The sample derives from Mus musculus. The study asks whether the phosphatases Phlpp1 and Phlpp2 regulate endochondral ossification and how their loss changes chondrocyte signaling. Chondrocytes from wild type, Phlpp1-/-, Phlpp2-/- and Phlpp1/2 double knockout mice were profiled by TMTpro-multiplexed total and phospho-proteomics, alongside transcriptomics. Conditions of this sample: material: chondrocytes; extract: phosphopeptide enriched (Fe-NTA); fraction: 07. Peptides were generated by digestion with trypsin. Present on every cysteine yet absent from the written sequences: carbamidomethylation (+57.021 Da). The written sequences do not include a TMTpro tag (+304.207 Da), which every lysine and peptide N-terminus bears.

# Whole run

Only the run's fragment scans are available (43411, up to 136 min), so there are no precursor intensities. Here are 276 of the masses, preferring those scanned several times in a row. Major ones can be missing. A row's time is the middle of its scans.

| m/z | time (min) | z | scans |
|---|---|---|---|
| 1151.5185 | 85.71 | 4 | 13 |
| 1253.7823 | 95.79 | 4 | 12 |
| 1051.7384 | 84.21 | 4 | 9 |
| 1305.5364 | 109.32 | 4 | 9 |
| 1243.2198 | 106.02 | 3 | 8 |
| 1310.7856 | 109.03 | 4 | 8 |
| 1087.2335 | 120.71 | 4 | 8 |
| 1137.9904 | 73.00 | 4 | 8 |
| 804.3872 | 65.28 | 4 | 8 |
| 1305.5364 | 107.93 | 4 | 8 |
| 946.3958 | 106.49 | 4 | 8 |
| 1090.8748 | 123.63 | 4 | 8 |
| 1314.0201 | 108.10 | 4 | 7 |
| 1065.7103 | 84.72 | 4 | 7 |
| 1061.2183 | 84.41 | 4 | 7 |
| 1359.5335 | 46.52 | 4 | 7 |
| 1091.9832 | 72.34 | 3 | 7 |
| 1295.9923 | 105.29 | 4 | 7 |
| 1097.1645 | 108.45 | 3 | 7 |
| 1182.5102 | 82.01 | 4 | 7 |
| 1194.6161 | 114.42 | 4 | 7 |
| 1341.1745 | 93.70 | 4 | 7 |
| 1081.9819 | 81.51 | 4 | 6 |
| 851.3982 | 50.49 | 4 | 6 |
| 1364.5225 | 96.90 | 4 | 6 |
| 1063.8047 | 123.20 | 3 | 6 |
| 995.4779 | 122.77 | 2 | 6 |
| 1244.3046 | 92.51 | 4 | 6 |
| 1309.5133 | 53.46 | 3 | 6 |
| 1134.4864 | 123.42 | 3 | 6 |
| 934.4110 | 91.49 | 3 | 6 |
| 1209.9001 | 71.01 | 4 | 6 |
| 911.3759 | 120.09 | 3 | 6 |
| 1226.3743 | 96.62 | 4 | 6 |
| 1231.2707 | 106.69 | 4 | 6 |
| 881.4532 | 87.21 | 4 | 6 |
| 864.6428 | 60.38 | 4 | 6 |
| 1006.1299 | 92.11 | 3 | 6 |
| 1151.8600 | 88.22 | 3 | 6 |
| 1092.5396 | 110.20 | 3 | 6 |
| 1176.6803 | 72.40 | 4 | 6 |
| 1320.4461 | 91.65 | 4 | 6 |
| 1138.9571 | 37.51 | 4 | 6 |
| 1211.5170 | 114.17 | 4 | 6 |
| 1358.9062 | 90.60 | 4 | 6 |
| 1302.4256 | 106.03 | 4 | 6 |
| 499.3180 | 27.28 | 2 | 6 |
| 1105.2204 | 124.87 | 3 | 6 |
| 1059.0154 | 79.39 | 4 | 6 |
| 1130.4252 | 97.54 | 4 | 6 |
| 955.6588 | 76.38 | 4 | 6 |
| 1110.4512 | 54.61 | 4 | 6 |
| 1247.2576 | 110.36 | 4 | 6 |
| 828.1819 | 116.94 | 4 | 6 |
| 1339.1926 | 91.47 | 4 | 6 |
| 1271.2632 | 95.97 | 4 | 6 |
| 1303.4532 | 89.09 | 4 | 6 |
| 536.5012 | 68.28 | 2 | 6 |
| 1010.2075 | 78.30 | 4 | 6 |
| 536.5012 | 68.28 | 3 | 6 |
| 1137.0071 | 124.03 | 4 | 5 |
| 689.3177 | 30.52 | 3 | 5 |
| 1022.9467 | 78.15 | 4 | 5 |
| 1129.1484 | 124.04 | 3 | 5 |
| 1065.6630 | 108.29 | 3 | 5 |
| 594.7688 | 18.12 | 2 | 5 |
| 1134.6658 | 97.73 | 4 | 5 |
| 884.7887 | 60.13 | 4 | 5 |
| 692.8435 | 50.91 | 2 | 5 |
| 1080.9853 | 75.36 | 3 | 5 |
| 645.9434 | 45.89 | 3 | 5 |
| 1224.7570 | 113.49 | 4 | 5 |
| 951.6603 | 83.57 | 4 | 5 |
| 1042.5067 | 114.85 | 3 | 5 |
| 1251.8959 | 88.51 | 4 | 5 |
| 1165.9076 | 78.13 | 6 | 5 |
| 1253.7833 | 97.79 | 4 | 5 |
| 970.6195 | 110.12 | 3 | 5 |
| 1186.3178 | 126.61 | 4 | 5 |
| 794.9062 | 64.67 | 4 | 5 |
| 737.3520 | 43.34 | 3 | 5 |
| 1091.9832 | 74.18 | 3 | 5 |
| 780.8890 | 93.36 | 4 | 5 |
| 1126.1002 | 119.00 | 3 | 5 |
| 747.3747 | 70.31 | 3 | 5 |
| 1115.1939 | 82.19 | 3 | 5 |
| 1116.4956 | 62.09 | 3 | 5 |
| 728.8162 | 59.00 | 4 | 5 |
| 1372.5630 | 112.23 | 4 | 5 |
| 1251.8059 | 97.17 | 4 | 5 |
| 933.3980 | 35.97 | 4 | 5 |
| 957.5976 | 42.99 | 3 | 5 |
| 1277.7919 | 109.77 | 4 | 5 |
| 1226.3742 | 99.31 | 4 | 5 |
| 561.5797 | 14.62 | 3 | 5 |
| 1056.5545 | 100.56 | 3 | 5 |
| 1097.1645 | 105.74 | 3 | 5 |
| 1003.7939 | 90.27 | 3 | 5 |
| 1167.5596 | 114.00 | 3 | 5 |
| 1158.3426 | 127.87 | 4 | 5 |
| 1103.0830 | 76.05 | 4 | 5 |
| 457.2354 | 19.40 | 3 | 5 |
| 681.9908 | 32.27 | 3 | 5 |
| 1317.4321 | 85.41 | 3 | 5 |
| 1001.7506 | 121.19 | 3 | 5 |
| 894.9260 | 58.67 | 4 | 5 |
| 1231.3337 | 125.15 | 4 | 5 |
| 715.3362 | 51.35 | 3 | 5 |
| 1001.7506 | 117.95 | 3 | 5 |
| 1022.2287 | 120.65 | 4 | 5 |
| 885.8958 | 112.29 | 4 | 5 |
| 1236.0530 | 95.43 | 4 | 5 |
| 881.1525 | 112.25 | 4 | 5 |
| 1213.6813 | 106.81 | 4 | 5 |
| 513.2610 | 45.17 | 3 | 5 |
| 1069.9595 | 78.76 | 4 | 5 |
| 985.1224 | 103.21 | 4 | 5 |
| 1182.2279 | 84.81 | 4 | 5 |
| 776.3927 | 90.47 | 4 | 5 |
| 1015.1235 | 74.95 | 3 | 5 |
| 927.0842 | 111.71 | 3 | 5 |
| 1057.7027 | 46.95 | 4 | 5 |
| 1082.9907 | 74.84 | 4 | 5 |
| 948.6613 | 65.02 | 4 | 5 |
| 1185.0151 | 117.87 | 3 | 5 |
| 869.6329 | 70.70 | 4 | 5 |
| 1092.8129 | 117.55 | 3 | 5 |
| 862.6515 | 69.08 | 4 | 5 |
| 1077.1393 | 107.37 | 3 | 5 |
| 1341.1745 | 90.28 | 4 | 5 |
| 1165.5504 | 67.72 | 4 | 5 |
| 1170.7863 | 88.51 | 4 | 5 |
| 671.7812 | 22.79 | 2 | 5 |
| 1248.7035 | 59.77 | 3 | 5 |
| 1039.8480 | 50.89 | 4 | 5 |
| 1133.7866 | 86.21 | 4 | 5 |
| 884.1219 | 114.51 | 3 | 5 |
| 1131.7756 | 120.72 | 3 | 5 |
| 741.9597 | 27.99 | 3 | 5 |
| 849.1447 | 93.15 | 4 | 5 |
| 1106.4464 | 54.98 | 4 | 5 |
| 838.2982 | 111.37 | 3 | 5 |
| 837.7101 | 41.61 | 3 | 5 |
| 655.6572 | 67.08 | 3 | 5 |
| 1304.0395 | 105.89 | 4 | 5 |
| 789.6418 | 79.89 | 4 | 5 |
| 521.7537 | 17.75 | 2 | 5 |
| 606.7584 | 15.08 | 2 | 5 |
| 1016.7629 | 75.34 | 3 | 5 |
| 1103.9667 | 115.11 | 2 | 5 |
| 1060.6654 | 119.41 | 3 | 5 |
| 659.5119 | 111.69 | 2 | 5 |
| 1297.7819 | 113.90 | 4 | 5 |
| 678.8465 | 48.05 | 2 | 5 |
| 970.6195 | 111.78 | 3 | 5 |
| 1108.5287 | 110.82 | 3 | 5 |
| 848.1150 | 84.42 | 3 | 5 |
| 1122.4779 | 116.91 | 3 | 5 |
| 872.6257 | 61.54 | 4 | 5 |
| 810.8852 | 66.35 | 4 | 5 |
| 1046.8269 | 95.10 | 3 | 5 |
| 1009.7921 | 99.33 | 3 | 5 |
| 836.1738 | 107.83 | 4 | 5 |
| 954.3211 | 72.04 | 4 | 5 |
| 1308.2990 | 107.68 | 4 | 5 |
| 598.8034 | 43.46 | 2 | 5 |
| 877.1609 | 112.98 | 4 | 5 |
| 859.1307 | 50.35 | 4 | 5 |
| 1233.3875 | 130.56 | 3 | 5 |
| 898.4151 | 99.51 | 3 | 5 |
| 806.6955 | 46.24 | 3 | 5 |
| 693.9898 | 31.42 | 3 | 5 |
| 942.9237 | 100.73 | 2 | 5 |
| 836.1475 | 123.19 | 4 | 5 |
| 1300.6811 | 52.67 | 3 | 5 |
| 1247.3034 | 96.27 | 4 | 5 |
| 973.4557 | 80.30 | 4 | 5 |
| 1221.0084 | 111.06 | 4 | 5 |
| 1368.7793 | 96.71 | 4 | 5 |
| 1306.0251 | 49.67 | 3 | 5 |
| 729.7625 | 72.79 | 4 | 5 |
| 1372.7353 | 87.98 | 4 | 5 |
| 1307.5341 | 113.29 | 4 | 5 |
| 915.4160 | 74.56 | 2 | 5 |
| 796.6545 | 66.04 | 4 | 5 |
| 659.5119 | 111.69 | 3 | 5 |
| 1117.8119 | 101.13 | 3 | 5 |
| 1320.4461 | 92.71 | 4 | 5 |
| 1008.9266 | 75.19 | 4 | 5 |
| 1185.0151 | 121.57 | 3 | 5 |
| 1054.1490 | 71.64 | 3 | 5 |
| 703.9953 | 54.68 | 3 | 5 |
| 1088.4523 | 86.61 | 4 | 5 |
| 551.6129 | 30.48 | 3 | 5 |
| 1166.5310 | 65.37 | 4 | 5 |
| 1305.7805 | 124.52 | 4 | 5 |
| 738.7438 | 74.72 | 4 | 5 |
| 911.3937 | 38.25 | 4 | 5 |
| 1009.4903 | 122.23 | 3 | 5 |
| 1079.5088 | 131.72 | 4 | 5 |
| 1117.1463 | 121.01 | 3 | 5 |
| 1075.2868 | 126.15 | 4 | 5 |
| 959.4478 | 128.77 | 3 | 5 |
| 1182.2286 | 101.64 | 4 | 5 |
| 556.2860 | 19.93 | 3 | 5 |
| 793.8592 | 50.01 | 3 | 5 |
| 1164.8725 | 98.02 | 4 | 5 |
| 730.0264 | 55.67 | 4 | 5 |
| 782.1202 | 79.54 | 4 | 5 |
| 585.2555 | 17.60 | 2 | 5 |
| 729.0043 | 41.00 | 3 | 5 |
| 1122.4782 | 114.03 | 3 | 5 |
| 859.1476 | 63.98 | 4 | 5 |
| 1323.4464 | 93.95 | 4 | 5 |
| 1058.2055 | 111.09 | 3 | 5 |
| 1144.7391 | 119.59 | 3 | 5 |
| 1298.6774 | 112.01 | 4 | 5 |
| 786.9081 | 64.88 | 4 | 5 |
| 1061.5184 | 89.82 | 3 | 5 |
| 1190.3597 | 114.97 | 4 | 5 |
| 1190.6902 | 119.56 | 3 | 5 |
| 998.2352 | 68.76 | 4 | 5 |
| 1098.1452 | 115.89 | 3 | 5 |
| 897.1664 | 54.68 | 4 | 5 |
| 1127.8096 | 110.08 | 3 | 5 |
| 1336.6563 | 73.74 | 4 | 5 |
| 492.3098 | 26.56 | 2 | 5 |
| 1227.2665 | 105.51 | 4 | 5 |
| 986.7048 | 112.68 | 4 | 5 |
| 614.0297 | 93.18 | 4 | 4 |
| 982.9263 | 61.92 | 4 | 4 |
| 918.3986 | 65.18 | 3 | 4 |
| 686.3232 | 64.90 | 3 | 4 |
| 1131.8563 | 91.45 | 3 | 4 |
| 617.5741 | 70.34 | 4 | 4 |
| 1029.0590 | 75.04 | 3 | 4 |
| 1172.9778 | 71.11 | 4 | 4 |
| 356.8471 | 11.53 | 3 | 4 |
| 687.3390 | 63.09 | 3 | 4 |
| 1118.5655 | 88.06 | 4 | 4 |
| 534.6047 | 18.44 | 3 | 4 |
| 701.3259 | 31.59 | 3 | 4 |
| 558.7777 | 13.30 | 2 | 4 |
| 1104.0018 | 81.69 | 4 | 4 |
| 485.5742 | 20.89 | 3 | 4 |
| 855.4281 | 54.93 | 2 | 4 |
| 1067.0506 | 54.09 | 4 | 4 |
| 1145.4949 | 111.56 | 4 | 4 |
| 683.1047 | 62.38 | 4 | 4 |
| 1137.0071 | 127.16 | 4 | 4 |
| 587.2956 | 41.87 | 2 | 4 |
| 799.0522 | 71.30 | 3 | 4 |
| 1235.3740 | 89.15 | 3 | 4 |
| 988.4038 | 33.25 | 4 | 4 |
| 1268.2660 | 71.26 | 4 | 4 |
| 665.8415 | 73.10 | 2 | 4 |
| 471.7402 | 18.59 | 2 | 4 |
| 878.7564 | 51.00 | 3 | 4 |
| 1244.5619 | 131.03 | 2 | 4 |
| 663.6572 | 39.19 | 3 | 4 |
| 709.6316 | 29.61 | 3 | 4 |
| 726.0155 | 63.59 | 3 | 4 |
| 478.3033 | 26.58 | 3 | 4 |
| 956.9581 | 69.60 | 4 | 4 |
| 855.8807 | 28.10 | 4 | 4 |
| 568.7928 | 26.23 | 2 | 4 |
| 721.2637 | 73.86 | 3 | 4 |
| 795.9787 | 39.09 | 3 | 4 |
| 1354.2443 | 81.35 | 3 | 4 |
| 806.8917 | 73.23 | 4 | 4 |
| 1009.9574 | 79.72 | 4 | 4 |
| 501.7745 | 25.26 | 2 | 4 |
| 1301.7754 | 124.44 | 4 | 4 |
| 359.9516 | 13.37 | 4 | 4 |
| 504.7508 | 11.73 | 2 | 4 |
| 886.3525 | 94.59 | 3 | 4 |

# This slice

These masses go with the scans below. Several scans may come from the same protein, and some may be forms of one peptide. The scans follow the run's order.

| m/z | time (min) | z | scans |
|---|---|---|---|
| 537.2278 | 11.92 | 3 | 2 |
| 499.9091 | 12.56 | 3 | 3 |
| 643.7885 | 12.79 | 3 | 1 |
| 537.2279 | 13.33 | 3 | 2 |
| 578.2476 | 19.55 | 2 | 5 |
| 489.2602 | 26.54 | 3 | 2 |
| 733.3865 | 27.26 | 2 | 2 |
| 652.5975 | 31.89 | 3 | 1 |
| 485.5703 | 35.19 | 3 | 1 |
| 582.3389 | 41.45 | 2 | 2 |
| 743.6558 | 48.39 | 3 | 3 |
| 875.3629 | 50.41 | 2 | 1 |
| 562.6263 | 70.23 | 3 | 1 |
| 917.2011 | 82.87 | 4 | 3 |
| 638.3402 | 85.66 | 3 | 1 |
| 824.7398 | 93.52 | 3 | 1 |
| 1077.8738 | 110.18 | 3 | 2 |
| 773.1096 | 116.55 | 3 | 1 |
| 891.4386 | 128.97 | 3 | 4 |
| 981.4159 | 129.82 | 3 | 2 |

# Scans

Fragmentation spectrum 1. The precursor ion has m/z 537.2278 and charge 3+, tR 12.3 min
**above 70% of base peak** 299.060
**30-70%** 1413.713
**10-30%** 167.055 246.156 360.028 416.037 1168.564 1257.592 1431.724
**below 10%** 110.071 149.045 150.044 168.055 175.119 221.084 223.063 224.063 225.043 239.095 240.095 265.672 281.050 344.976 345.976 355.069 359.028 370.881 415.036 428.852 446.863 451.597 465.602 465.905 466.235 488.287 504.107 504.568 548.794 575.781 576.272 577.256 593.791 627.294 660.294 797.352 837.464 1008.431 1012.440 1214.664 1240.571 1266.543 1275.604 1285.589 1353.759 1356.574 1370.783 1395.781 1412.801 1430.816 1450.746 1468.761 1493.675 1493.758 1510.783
Likeliest peptide: S(+79.97)RSHT(+79.97)SEDAR
Match confidence: 75%
Close rivals: S(+79.97)RS(+79.97)HTSEDAR (10%); none of these (15%)
Localization is not certain.
What each peak is, taking the likeliest candidate: imm(H) 110.071; y1+ 175.119; y2+ 246.156; b2-H3PO4++ 265.672; p-H3PO4+++ 504.568; b7-H3PO4++ 576.272; y5+ 577.256; y6-H3PO4+ 660.294; y7-H3PO4+ 797.352; b8-H3PO4+ 1266.543

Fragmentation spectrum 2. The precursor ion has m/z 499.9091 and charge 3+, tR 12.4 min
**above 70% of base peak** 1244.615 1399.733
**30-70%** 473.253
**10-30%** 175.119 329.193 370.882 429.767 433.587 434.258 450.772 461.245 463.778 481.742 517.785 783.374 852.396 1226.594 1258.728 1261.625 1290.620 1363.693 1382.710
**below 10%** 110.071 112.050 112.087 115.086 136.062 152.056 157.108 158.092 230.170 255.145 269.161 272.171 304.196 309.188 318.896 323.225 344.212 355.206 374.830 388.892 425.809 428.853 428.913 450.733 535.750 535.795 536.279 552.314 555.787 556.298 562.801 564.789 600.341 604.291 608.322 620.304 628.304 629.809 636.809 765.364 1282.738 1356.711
Likeliest peptide: SRSHT(+79.97)SEGPR
Match confidence: 30%
Close rivals: SRS(+79.97)HTSEGPR (30%); SRSHTS(+79.97)EGPR (25%); none of these (15%)
Localization is not certain.
What each peak is, taking the likeliest candidate: imm(H) 110.071; imm(R-NH3) 112.087; y1-H2O+ 157.108; y1-NH3+ 158.092; y1+ 175.119; y2-NH3+ 255.145; y2+ 272.171; b3-H2O++ 309.188; y3+ 329.193; b7-H3PO4++ 536.279; b8-H3PO4++ 564.789; y6-H3PO4+ 628.304; y7-H3PO4+ 765.364; y8-H3PO4+ 852.396

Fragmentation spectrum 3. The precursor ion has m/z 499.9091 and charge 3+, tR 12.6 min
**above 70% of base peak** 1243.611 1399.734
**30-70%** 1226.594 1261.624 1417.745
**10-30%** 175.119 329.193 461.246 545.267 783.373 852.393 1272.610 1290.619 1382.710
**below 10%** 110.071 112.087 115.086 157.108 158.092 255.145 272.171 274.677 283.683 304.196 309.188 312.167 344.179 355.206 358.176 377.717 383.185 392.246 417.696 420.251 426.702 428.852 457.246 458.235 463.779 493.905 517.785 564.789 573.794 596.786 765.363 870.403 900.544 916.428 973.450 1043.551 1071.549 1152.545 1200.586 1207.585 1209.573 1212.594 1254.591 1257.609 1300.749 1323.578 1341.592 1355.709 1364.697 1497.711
Likeliest peptide: SRS(+79.97)HTSEGPR
Match confidence: 90%
Close rivals: none in contention
What each peak is: imm(H) 110.071; imm(R-NH3) 112.087; y1-H2O+ 157.108; y1-NH3+ 158.092; y1+ 175.119; y2-NH3+ 255.145; y2+ 272.171; b2++ 274.677; b3-H3PO4++ 309.188; y3-NH3+ 312.167; y3+ 329.193; b3++ 358.176; b4-H3PO4++ 377.717; y7-H2O++ 383.185; b1+ 392.246; b4-H2O++ 417.696; b4++ 426.702; y4+ 458.235; p-H2O+++ 493.905; y5+ 545.267; b8-H3PO4++ 564.789; y7-H2O+ 765.363; y7+ 783.373; b7-H3PO4+ 1071.549; p+ 1497.711

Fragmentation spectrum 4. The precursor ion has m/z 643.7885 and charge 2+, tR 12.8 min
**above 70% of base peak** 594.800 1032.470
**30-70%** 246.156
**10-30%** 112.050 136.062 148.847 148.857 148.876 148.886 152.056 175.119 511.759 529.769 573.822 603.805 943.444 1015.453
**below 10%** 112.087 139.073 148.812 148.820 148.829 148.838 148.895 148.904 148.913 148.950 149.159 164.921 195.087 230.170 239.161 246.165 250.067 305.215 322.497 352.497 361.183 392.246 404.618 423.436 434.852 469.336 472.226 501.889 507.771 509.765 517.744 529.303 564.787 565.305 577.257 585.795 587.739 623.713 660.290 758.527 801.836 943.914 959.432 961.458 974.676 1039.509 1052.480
Likeliest peptide: SHT(+79.97)SEDAR
Match confidence: 95%
Close rivals: none in contention
What each peak is: imm(R-NH3) 112.087; y1+ 175.119; y2+ 246.156; intact tag 305.215; y3+ 361.183; b1+ 392.246; b6-H3PO4++ 472.226; b2+ 529.303; y5+ 577.257; p-H3PO4++ 594.800; y6-H3PO4+ 660.290; b6-H3PO4+ 943.444

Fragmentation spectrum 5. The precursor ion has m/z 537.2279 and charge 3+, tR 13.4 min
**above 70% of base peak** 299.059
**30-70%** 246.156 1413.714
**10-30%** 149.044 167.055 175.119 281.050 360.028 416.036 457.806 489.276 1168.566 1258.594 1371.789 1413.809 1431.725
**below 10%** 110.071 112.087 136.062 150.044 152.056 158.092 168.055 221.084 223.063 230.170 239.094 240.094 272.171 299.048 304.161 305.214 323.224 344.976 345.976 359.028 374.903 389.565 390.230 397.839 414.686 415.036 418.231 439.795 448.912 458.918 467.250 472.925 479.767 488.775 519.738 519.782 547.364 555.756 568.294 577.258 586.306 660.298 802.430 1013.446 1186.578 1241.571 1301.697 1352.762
Against scan 4, this peptide measures about 323.10 Da heavier. Recurring here: that scan's y1+, y2+ and y5+.
Likeliest peptide: S(+79.97)RSHT(+79.97)SEDAR
Match confidence: 55%
Close rivals: SRS(+79.97)HT(+79.97)SEDAR (15%); S(+79.97)RS(+79.97)HTSEDAR (15%); none of these (15%)
Localization is not certain.
What each peak is, taking the likeliest candidate: imm(H) 110.071; imm(R-NH3) 112.087; y1-NH3+ 158.092; y1+ 175.119; y2+ 246.156; intact tag 305.214; y5+ 577.258; y6-H3PO4+ 660.298

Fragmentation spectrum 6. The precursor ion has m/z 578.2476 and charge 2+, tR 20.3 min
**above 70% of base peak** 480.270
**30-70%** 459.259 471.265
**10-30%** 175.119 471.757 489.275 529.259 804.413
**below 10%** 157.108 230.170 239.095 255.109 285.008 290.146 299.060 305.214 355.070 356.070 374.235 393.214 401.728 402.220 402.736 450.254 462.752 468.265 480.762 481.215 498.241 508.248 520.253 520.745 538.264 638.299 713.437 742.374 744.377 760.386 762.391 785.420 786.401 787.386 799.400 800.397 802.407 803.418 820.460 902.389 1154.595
Likeliest peptide: no reliable match

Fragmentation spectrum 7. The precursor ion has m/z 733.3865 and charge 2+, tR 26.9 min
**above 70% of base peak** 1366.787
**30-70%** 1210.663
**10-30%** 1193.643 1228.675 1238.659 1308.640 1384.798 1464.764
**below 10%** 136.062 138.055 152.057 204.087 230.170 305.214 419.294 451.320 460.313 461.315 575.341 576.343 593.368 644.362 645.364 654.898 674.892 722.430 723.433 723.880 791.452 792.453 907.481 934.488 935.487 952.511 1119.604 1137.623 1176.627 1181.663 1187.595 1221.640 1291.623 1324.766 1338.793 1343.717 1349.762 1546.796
Likeliest peptide: RDS(+79.97)SGGAK
Match confidence: 90%
Close rivals: none in contention
What each peak is: intact tag 305.214; y1+ 451.320; b1+ 461.315; b2+ 576.343; b3-H3PO4+ 645.364; y5+ 723.433; y6-H3PO4+ 792.453; y7-H3PO4+ 907.481

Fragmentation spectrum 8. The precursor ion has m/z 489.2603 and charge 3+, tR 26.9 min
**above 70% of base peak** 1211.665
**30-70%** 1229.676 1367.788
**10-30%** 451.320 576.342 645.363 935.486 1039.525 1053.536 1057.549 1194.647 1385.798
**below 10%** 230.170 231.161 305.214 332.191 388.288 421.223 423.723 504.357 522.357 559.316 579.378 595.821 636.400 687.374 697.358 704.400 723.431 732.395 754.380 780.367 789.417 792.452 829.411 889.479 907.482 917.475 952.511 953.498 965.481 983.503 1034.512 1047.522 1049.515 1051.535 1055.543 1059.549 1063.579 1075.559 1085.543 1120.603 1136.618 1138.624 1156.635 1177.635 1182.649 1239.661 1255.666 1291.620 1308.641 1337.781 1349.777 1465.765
The same neutral mass as scan 7, at another charge and at about the same time. Shared peaks include scan 7's b2+, y1+ and y5+.
Likeliest peptide: RDS(+79.97)SGGAK
Match confidence: 70%
Close rivals: RDSS(+79.97)GGAK (25%)
Localization is not certain.
What each peak is, taking the likeliest candidate: b1++ 231.161; intact tag 305.214; b6-H3PO4++ 423.723; y1+ 451.320; y2+ 522.357; b2-NH3+ 559.316; b2+ 576.342; y3+ 579.378; y4+ 636.400; b3-H3PO4+ 645.363; y5+ 723.431; b4-H3PO4+ 732.395; b5-H3PO4+ 789.417; y6-H3PO4+ 792.452; y7-H3PO4+ 907.482; b7-H3PO4+ 917.475; p+ 1465.765

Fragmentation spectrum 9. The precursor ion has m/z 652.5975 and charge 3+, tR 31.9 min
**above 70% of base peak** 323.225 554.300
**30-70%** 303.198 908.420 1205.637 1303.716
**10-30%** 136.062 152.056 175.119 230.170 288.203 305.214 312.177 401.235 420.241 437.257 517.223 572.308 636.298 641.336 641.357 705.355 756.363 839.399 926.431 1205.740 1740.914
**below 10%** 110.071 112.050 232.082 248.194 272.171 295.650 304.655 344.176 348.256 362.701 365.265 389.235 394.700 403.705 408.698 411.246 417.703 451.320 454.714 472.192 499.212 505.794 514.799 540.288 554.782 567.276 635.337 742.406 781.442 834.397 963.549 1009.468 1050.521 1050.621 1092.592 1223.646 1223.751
Likeliest peptide: DM(+15.99)S(+79.97)PTST(+79.97)DTEVHR
Match confidence: 85%
Close rivals: DM(+15.99)S(+79.97)PTS(+79.97)TDTEVHR (5%)
Localization is not certain.
What each peak is, taking the likeliest candidate: imm(H) 110.071; y1+ 175.119; intact tag 305.214; y2+ 312.177; y3+ 411.246; b1+ 420.241; y4+ 540.288; b2+ 567.276; b3-H3PO4+ 636.298; y5+ 641.336; y6+ 756.363; b5-H3PO4+ 834.397; y7-H3PO4+ 839.399; y8-H3PO4+ 926.431

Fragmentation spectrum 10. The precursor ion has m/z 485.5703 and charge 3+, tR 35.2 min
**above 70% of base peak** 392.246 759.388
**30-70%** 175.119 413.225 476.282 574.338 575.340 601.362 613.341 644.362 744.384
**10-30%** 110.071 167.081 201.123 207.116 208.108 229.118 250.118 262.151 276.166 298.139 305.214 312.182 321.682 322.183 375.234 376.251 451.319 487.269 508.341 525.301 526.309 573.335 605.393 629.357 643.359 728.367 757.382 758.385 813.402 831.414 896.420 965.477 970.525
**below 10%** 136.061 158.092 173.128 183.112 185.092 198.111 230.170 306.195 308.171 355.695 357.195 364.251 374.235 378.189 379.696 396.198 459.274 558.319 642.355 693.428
Likeliest peptide: SPS(+79.97)ADSIHTR
Match confidence: 98%
Close rivals: none in contention
What each peak is: imm(H) 110.071; y1-NH3+ 158.092; y1+ 175.119; y3-H2O++ 198.111; y3++ 207.116; y2+ 276.166; intact tag 305.214; a1+ 364.251; b1+ 392.246; y3-NH3+ 396.198; y3+ 413.225; y4+ 526.309; b3-H3PO4+ 558.319; y5+ 613.341; b4-H3PO4+ 629.357; y6+ 728.367; b5-H3PO4+ 744.384; b6-H3PO4+ 831.414; y9-H3PO4+ 965.477

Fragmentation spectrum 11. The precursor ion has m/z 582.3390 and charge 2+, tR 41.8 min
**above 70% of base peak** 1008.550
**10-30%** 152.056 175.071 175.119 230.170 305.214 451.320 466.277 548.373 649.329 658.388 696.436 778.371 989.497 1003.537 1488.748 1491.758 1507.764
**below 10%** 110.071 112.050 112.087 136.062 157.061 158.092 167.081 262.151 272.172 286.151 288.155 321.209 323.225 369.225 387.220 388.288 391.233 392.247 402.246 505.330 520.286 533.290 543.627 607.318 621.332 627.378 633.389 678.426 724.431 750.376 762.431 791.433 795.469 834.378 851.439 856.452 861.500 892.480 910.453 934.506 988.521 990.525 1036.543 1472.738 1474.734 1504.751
Likeliest peptide: SIQEVQR
Match confidence: 90%
Close rivals: none in contention
What each peak is: imm(R-NH3) 112.087; y1-NH3+ 158.092; y1+ 175.119; y2-NH3+ 286.151; intact tag 305.214; b1+ 392.247; y3+ 402.246; b2+ 505.330; b3+ 633.389; b4+ 762.431; b5+ 861.500

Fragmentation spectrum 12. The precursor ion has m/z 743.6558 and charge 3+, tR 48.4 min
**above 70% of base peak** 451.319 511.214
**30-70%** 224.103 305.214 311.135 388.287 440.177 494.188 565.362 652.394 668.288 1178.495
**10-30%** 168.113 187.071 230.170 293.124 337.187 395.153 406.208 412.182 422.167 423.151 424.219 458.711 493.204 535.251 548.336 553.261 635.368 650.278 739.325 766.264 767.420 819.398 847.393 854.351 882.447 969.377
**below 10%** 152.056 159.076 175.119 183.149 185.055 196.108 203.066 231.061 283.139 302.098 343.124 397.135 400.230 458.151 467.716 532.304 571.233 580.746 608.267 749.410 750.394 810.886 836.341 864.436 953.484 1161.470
Likeliest peptide: unidentified

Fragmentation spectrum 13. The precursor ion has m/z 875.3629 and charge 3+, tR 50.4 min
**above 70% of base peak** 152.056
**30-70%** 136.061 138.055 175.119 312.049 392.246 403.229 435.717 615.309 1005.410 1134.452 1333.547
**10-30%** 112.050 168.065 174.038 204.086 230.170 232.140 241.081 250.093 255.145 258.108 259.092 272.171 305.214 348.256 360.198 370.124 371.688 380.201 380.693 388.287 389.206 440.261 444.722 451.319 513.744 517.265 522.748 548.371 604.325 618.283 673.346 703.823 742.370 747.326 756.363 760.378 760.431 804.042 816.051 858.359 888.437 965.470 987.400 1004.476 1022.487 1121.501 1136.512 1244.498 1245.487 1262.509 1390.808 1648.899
Likeliest peptide: SPDS(+79.97)SQSSMAQEEEEEEQGR
Match confidence: 80%
Close rivals: SPDSS(+79.97)QSSMAQEEEEEEQGR (15%)
Localization is not certain.
What each peak is, taking the likeliest candidate: y1+ 175.119; y2+ 232.140; intact tag 305.214; y3+ 360.198; b1+ 392.246; b3+ 604.325; y5+ 618.283; b4-H3PO4+ 673.346; y6+ 747.326; b5-H3PO4+ 760.378; b5+ 858.359; b6-H3PO4+ 888.437; y8-H2O+ 987.400; y8+ 1005.410; y9+ 1134.452; y10-H2O+ 1244.498; y10-NH3+ 1245.487; y10+ 1262.509; y11+ 1333.547

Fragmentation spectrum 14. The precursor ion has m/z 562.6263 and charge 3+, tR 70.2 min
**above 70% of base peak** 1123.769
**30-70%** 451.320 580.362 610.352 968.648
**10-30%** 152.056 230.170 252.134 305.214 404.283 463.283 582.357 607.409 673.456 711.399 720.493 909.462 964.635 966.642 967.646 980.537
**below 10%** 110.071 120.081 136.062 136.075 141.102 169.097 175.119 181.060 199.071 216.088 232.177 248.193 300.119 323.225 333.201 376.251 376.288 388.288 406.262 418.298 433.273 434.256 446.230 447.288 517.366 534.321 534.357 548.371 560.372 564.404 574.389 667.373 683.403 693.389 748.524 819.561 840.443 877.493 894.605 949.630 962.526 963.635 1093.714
Likeliest peptide: TGFTES(+79.97)VEK
Match confidence: 99%
Close rivals: none in contention
What each peak is: imm(F) 120.081; intact tag 305.214; b1+ 406.262; y1+ 451.320; b2+ 463.283; y2+ 580.362; a3+ 582.357; b3+ 610.352; a4+ 683.403; b4-H2O+ 693.389; b4+ 711.399; b5+ 840.443; y5-H3PO4+ 877.493; b6-H3PO4+ 909.462

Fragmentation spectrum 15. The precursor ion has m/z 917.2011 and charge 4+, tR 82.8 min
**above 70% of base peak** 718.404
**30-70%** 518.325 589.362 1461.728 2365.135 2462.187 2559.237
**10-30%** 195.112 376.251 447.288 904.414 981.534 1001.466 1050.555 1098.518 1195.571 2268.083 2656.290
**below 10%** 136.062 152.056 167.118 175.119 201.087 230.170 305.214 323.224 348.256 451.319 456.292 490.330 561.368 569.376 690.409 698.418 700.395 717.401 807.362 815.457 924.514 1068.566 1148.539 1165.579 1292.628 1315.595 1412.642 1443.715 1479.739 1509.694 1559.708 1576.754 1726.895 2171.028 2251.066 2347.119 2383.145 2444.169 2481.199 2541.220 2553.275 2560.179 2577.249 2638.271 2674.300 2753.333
Likeliest peptide: AAAAEPPPPPPPPPREDDPAQDS(+79.97)GPEELPLAR
Match confidence: 99%
Close rivals: none in contention
What each peak is: internal-PP-CO 167.118; y1+ 175.119; internal-PP 195.112; internal-AE 201.087; intact tag 305.214; a1+ 348.256; b1+ 376.251; b2+ 447.288; y4+ 456.292; a3+ 490.330; b3+ 518.325; a4+ 561.368; y5+ 569.376; b4+ 589.362; a5+ 690.409; y6+ 698.418; b5-H2O+ 700.395; b5+ 718.404; b6+ 815.457; y8+ 924.514; y9+ 981.534; y10-H3PO4+ 1050.555; y10+ 1148.539; y11-H3PO4+ 1165.579; y14-H3PO4+ 1461.728; y14+ 1559.708; y15-H3PO4+ 1576.754; y20-H3PO4+ 2171.028; y21-H3PO4+ 2268.083; y22-H3PO4+ 2365.135; y23-H3PO4+ 2462.187; y24-H3PO4+ 2559.237; y23+ 2560.179; y25-H3PO4+ 2656.290; y26-H3PO4+ 2753.333

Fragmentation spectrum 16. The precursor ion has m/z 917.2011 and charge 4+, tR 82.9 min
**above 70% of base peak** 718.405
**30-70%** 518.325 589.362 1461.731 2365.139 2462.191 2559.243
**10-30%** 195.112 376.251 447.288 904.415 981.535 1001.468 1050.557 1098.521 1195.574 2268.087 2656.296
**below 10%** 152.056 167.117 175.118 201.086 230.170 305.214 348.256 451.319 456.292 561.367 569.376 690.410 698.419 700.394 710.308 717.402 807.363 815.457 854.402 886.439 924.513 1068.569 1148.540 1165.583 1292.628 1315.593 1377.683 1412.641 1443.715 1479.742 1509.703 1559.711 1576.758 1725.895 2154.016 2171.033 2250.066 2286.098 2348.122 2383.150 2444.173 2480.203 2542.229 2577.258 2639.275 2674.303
The same precursor as scan 15 and at about the same time. Recurring here: scan 15's y1+, y4+, y5+, y6+, y8+, y9+, y10+ and y14+.
Likeliest peptide: AAAAEPPPPPPPPPREDDPAQDS(+79.97)GPEELPLAR
Match confidence: 99%
Close rivals: none in contention
What each peak is: internal-PP-CO 167.117; y1+ 175.118; internal-PP 195.112; internal-AE 201.086; intact tag 305.214; a1+ 348.256; b1+ 376.251; b2+ 447.288; y4+ 456.292; b3+ 518.325; a4+ 561.367; y5+ 569.376; b4+ 589.362; a5+ 690.410; y6+ 698.419; b5-H2O+ 700.394; internal-PPREDD 710.308; b5+ 718.405; b6+ 815.457; y8+ 924.513; y9+ 981.535; y10-H3PO4+ 1050.557; y10+ 1148.540; y11-H3PO4+ 1165.583; y14-H3PO4+ 1461.731; y14+ 1559.711; y15-H3PO4+ 1576.758; y20-H3PO4+ 2171.033; y21-H3PO4+ 2268.087; y22-H3PO4+ 2365.139; y23-H3PO4+ 2462.191; y24-H3PO4+ 2559.243; y25-H3PO4+ 2656.296

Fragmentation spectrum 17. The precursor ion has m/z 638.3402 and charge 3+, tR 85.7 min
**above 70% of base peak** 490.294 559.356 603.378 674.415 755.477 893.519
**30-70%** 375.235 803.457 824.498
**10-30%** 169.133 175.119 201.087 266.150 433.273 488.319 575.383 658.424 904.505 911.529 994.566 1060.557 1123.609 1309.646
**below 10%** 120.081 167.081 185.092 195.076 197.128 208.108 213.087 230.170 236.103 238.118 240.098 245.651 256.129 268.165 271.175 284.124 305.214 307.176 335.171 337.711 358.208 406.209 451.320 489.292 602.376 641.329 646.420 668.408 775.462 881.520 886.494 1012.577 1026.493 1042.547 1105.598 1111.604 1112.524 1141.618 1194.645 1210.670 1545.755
Likeliest peptide: QGLAETSS(+79.97)PVAISLR
Match confidence: 98%
Close rivals: none in contention
What each peak is: internal-PV-CO 169.133; y1+ 175.119; internal-PV 197.128; internal-AE 201.087; internal-PVA 268.165; y2-NH3+ 271.175; intact tag 305.214; y3-NH3+ 358.208; y3+ 375.235; b1+ 433.273; y4+ 488.319; b2+ 490.294; y5+ 559.356; a3+ 575.383; b3+ 603.378; a4+ 646.420; y6+ 658.424; b4+ 674.415; y7+ 755.477; a5+ 775.462; b5+ 803.457; y8-H3PO4+ 824.498; b6-H2O+ 886.494; b6+ 904.505; y9-H3PO4+ 911.529; y10-H3PO4+ 1012.577; b8-H3PO4+ 1060.557; y11-H3PO4+ 1141.618

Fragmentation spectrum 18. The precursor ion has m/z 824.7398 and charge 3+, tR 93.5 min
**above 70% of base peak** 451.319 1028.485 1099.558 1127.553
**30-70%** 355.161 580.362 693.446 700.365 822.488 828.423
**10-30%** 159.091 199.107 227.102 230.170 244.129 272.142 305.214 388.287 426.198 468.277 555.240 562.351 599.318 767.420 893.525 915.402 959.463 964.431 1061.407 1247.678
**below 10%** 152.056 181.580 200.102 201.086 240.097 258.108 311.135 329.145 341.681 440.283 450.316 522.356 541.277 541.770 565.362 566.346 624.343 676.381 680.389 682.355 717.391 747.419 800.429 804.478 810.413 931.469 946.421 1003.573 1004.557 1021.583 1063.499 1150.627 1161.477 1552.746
Likeliest peptide: YMTQMS(+79.97)VPEQAELEK
Match confidence: 99%
Close rivals: none in contention
What each peak is: internal-PE-CO 199.107; internal-QA 200.102; internal-AE 201.086; internal-PE 227.102; internal-EQ-H2O 240.097; internal-EQ 258.108; intact tag 305.214; internal-EQA-H2O 311.135; internal-EQA 329.145; internal-PEQ 355.161; internal-PEQA 426.198; a1+ 440.283; y1+ 451.319; b1+ 468.277; internal-PEQAE 555.240; y2-H2O+ 562.351; y2+ 580.362; b2+ 599.318; y8++ 624.343; b3-H2O+ 682.355; y3+ 693.446; b3+ 700.365; a4+ 800.429; y4-H2O+ 804.478; b4-H2O+ 810.413; y4+ 822.488; b4+ 828.423; y5+ 893.525; a5+ 931.469; b5+ 959.463; y6-H2O+ 1003.573; y6-NH3+ 1004.557; y6+ 1021.583; b6-H3PO4+ 1028.485; b7-H3PO4+ 1127.553; y7+ 1150.627; y8+ 1247.678; b11-H3PO4+ 1552.746

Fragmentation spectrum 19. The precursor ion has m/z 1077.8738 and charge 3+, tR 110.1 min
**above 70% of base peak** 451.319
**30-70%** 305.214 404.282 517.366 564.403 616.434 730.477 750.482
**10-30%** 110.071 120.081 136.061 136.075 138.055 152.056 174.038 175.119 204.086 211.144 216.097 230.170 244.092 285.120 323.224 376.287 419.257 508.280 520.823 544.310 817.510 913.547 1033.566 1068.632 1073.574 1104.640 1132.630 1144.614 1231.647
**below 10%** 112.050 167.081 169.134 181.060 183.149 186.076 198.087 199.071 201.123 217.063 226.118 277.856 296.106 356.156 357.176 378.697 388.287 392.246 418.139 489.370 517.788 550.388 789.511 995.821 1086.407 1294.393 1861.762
Likeliest peptide: VIVNSM(+15.99)S(+79.97)VQDLQASQSACYWLK
Match confidence: 80%
Close rivals: VIVNSM(+15.99)SVQDLQAS(+79.97)QSACYWLK (20%)
Localization is not certain.
What each peak is, taking the likeliest candidate: imm(Y) 136.075; internal-SQ-H2O 198.087; internal-SQ 216.097; internal-QD 244.092; intact tag 305.214; internal-QDL 357.176; a1+ 376.287; b1+ 404.282; y1+ 451.319; a2+ 489.370; b2+ 517.366; y2+ 564.403; b3+ 616.434; b4+ 730.477; y3+ 750.482; a5+ 789.511; b5+ 817.510; y4+ 913.547; b7-H3PO4+ 1033.566; y5+ 1073.574; b8-H3PO4+ 1132.630; y6+ 1144.614; y7+ 1231.647

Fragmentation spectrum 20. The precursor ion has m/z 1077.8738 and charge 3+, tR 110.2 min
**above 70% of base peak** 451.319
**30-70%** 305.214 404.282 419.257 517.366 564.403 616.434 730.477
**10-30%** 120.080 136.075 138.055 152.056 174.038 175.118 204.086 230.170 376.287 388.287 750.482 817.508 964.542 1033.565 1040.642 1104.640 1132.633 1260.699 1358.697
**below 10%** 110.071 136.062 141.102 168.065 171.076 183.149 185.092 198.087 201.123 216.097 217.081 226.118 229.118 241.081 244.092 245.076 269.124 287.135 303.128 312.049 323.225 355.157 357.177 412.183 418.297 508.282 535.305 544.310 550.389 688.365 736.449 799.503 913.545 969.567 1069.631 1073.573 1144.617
Likeliest peptide: VIVNSM(+15.99)S(+79.97)VQDLQASQSACYWLK
Match confidence: 95%
Close rivals: none in contention
What each peak is: imm(Y) 136.075; internal-SQ-H2O 198.087; internal-DL-CO 201.123; internal-SQ 216.097; internal-DL 229.118; internal-QD 244.092; internal-QAS-H2O 269.124; internal-QAS 287.135; internal-SQS 303.128; intact tag 305.214; internal-QDL 357.177; a1+ 376.287; b1+ 404.282; y1+ 451.319; b2+ 517.366; y2+ 564.403; b3+ 616.434; b4+ 730.477; y3+ 750.482; b5-H2O+ 799.503; b5+ 817.508; y4+ 913.545; b6+ 964.542; b7-H3PO4+ 1033.565; y5+ 1073.573; b8-H3PO4+ 1132.633; y6+ 1144.617; b9-H3PO4+ 1260.699

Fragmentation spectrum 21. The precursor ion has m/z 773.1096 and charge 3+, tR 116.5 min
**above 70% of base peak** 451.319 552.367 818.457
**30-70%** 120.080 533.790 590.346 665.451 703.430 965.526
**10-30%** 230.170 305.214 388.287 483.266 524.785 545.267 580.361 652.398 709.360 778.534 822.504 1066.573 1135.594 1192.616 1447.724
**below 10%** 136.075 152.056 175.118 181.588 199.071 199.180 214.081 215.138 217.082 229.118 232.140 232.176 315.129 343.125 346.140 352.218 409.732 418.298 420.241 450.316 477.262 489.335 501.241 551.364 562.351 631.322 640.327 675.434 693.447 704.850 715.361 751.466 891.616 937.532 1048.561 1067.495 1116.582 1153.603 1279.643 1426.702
Likeliest peptide: DGIIDFTSGSELLITK
Match confidence: 99%
Close rivals: none in contention
What each peak is: imm(F) 120.080; internal-SE-H2O 199.071; internal-IT 215.138; internal-SE 217.082; internal-ID 229.118; intact tag 305.214; b1+ 420.241; y1+ 451.319; b2+ 477.262; y2+ 552.367; a3+ 562.351; b3+ 590.346; y3+ 665.451; a4+ 675.434; b4+ 703.430; y4+ 778.534; b5+ 818.457; y5+ 891.616; a6+ 937.532; b6+ 965.526; b7-H2O+ 1048.561; b7+ 1066.573; b8-H2O+ 1135.594; b8+ 1153.603; b9-H2O+ 1192.616; b10-H2O+ 1279.643; b11+ 1426.702

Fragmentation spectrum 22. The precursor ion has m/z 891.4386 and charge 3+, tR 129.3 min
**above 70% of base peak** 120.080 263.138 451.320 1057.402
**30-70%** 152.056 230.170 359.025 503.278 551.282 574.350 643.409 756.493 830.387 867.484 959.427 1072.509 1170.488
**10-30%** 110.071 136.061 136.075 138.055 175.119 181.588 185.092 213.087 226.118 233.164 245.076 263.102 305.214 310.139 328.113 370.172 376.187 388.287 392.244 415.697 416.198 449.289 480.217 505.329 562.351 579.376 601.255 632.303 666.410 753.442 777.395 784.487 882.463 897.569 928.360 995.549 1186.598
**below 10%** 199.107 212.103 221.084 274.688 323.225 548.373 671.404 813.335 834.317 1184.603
Likeliest peptide: S(+79.97)EPDDELLFDFLNSSQK
Match confidence: 99%
Close rivals: none in contention
What each peak is: imm(F) 120.080; internal-PD-CO 185.092; internal-PD 213.087; internal-DE 245.076; internal-FD 263.102; intact tag 305.214; internal-PDD 328.113; internal-LFD 376.187; y1+ 451.320; b2-H3PO4+ 503.278; y2-NH3+ 562.351; y2+ 579.376; b2+ 601.255; y3+ 666.410; y4+ 753.442; b4+ 813.335; b5-H3PO4+ 830.387; y5+ 867.484; b5+ 928.360; b6-H3PO4+ 959.427; b6+ 1057.402; b7-H3PO4+ 1072.509; b7+ 1170.488

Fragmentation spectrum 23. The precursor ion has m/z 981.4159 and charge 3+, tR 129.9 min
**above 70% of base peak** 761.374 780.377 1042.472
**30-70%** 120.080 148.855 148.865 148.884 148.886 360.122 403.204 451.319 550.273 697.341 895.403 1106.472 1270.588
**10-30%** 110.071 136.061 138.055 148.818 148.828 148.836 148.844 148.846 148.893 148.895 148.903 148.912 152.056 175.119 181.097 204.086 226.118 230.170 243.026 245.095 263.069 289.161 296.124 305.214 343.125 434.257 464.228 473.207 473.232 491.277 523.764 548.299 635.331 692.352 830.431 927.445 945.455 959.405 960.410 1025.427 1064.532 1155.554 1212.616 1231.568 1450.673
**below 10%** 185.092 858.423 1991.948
Likeliest peptide: EGGSGS(+79.97)PSFSSPM(+15.99)DIFDM(+15.99)FFGGGGR
Match confidence: 98%
Close rivals: none in contention
What each peak is: imm(F) 120.080; y1+ 175.119; y3+ 289.161; intact tag 305.214; internal-PM(+15.99)D 360.122; y5+ 403.204; b1+ 434.257; internal-PM(+15.99)DI 473.207; b2+ 491.277; b3+ 548.299; y6+ 550.273; b4+ 635.331; b5+ 692.352; y7+ 697.341; b6-H3PO4+ 761.374; y8-CH4SO+ 780.377; b7-H3PO4+ 858.423; y9-CH4SO+ 895.403; b8-H3PO4+ 945.455; y9+ 959.405; y9+ iso1 960.410; b8-H2O+ 1025.427; y10-CH4SO+ 1042.472; y10+ 1106.472; y11-CH4SO+ 1155.554; y12-CH4SO+ 1270.588

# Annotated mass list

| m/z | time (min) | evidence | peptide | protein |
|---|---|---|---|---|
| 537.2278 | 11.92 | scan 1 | S(+79.97)RSHT(+79.97)SEDAR (uncertain) | Ndrg1, if the peptide is right |
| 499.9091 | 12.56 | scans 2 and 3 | SRS(+79.97)HTSEGPR | Ndrg1 |
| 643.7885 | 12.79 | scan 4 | SHT(+79.97)SEDAR | Ndrg1 |
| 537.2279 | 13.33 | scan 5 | S(+79.97)RSHT(+79.97)SEDAR (site uncertain) | Ndrg1 |
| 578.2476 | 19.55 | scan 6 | no label | - |
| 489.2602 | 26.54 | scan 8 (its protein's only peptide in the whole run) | RDS(+79.97)SGGAK (site uncertain) | Prkab1 (rests on one peptide) |
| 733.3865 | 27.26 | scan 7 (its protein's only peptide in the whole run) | RDS(+79.97)SGGAK | Prkab1 (rests on one peptide) |
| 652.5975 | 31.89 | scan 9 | DM(+15.99)S(+79.97)PTST(+79.97)DTEVHR (site uncertain) | Ahnak2 |
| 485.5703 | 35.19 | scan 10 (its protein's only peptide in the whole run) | SPS(+79.97)ADSIHTR | Inpp5f (rests on one peptide) |
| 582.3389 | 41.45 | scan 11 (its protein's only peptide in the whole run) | SIQEVQR | Mtrex (rests on one peptide) |
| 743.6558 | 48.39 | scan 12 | no label | - |
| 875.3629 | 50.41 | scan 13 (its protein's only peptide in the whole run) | SPDS(+79.97)SQSSMAQEEEEEEQGR (site uncertain) | Ddit3 (rests on one peptide) |
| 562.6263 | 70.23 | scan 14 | TGFTES(+79.97)VEK | Pcm1 |
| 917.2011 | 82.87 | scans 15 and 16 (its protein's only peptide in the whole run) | AAAAEPPPPPPPPPREDDPAQDS(+79.97)GPEELPLAR | Rb1 (rests on one peptide) |
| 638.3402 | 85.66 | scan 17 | QGLAETSS(+79.97)PVAISLR | Pcm1 |
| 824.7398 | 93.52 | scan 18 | YMTQMS(+79.97)VPEQAELEK | Pcm1 |
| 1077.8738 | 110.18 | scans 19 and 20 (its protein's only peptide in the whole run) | VIVNSM(+15.99)S(+79.97)VQDLQASQSACYWLK | Slc39a14 (rests on one peptide) |
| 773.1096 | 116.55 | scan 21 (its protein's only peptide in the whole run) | DGIIDFTSGSELLITK | Myo1c (rests on one peptide) |
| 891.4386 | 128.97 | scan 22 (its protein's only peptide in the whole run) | S(+79.97)EPDDELLFDFLNSSQK | Golga5 (rests on one peptide) |
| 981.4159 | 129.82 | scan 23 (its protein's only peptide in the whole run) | EGGSGS(+79.97)PSFSSPM(+15.99)DIFDM(+15.99)FFGGGGR | Dnaja4 (rests on one peptide) |

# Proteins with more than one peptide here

- Scans 2, 3, 4 and 5: 3 peptides of Protein NDRG1 (Ndrg1, Q62433). These scans cover residues 342-351 and 362-371 of its 394 residues. Scan 1 may belong here too.
- Scans 14, 17 and 18: 3 peptides of Pericentriolar material 1 protein (Pcm1, Q9R0L6). These scans cover residues 88-102, 852-866 and 1223-1231 of its 2025 residues.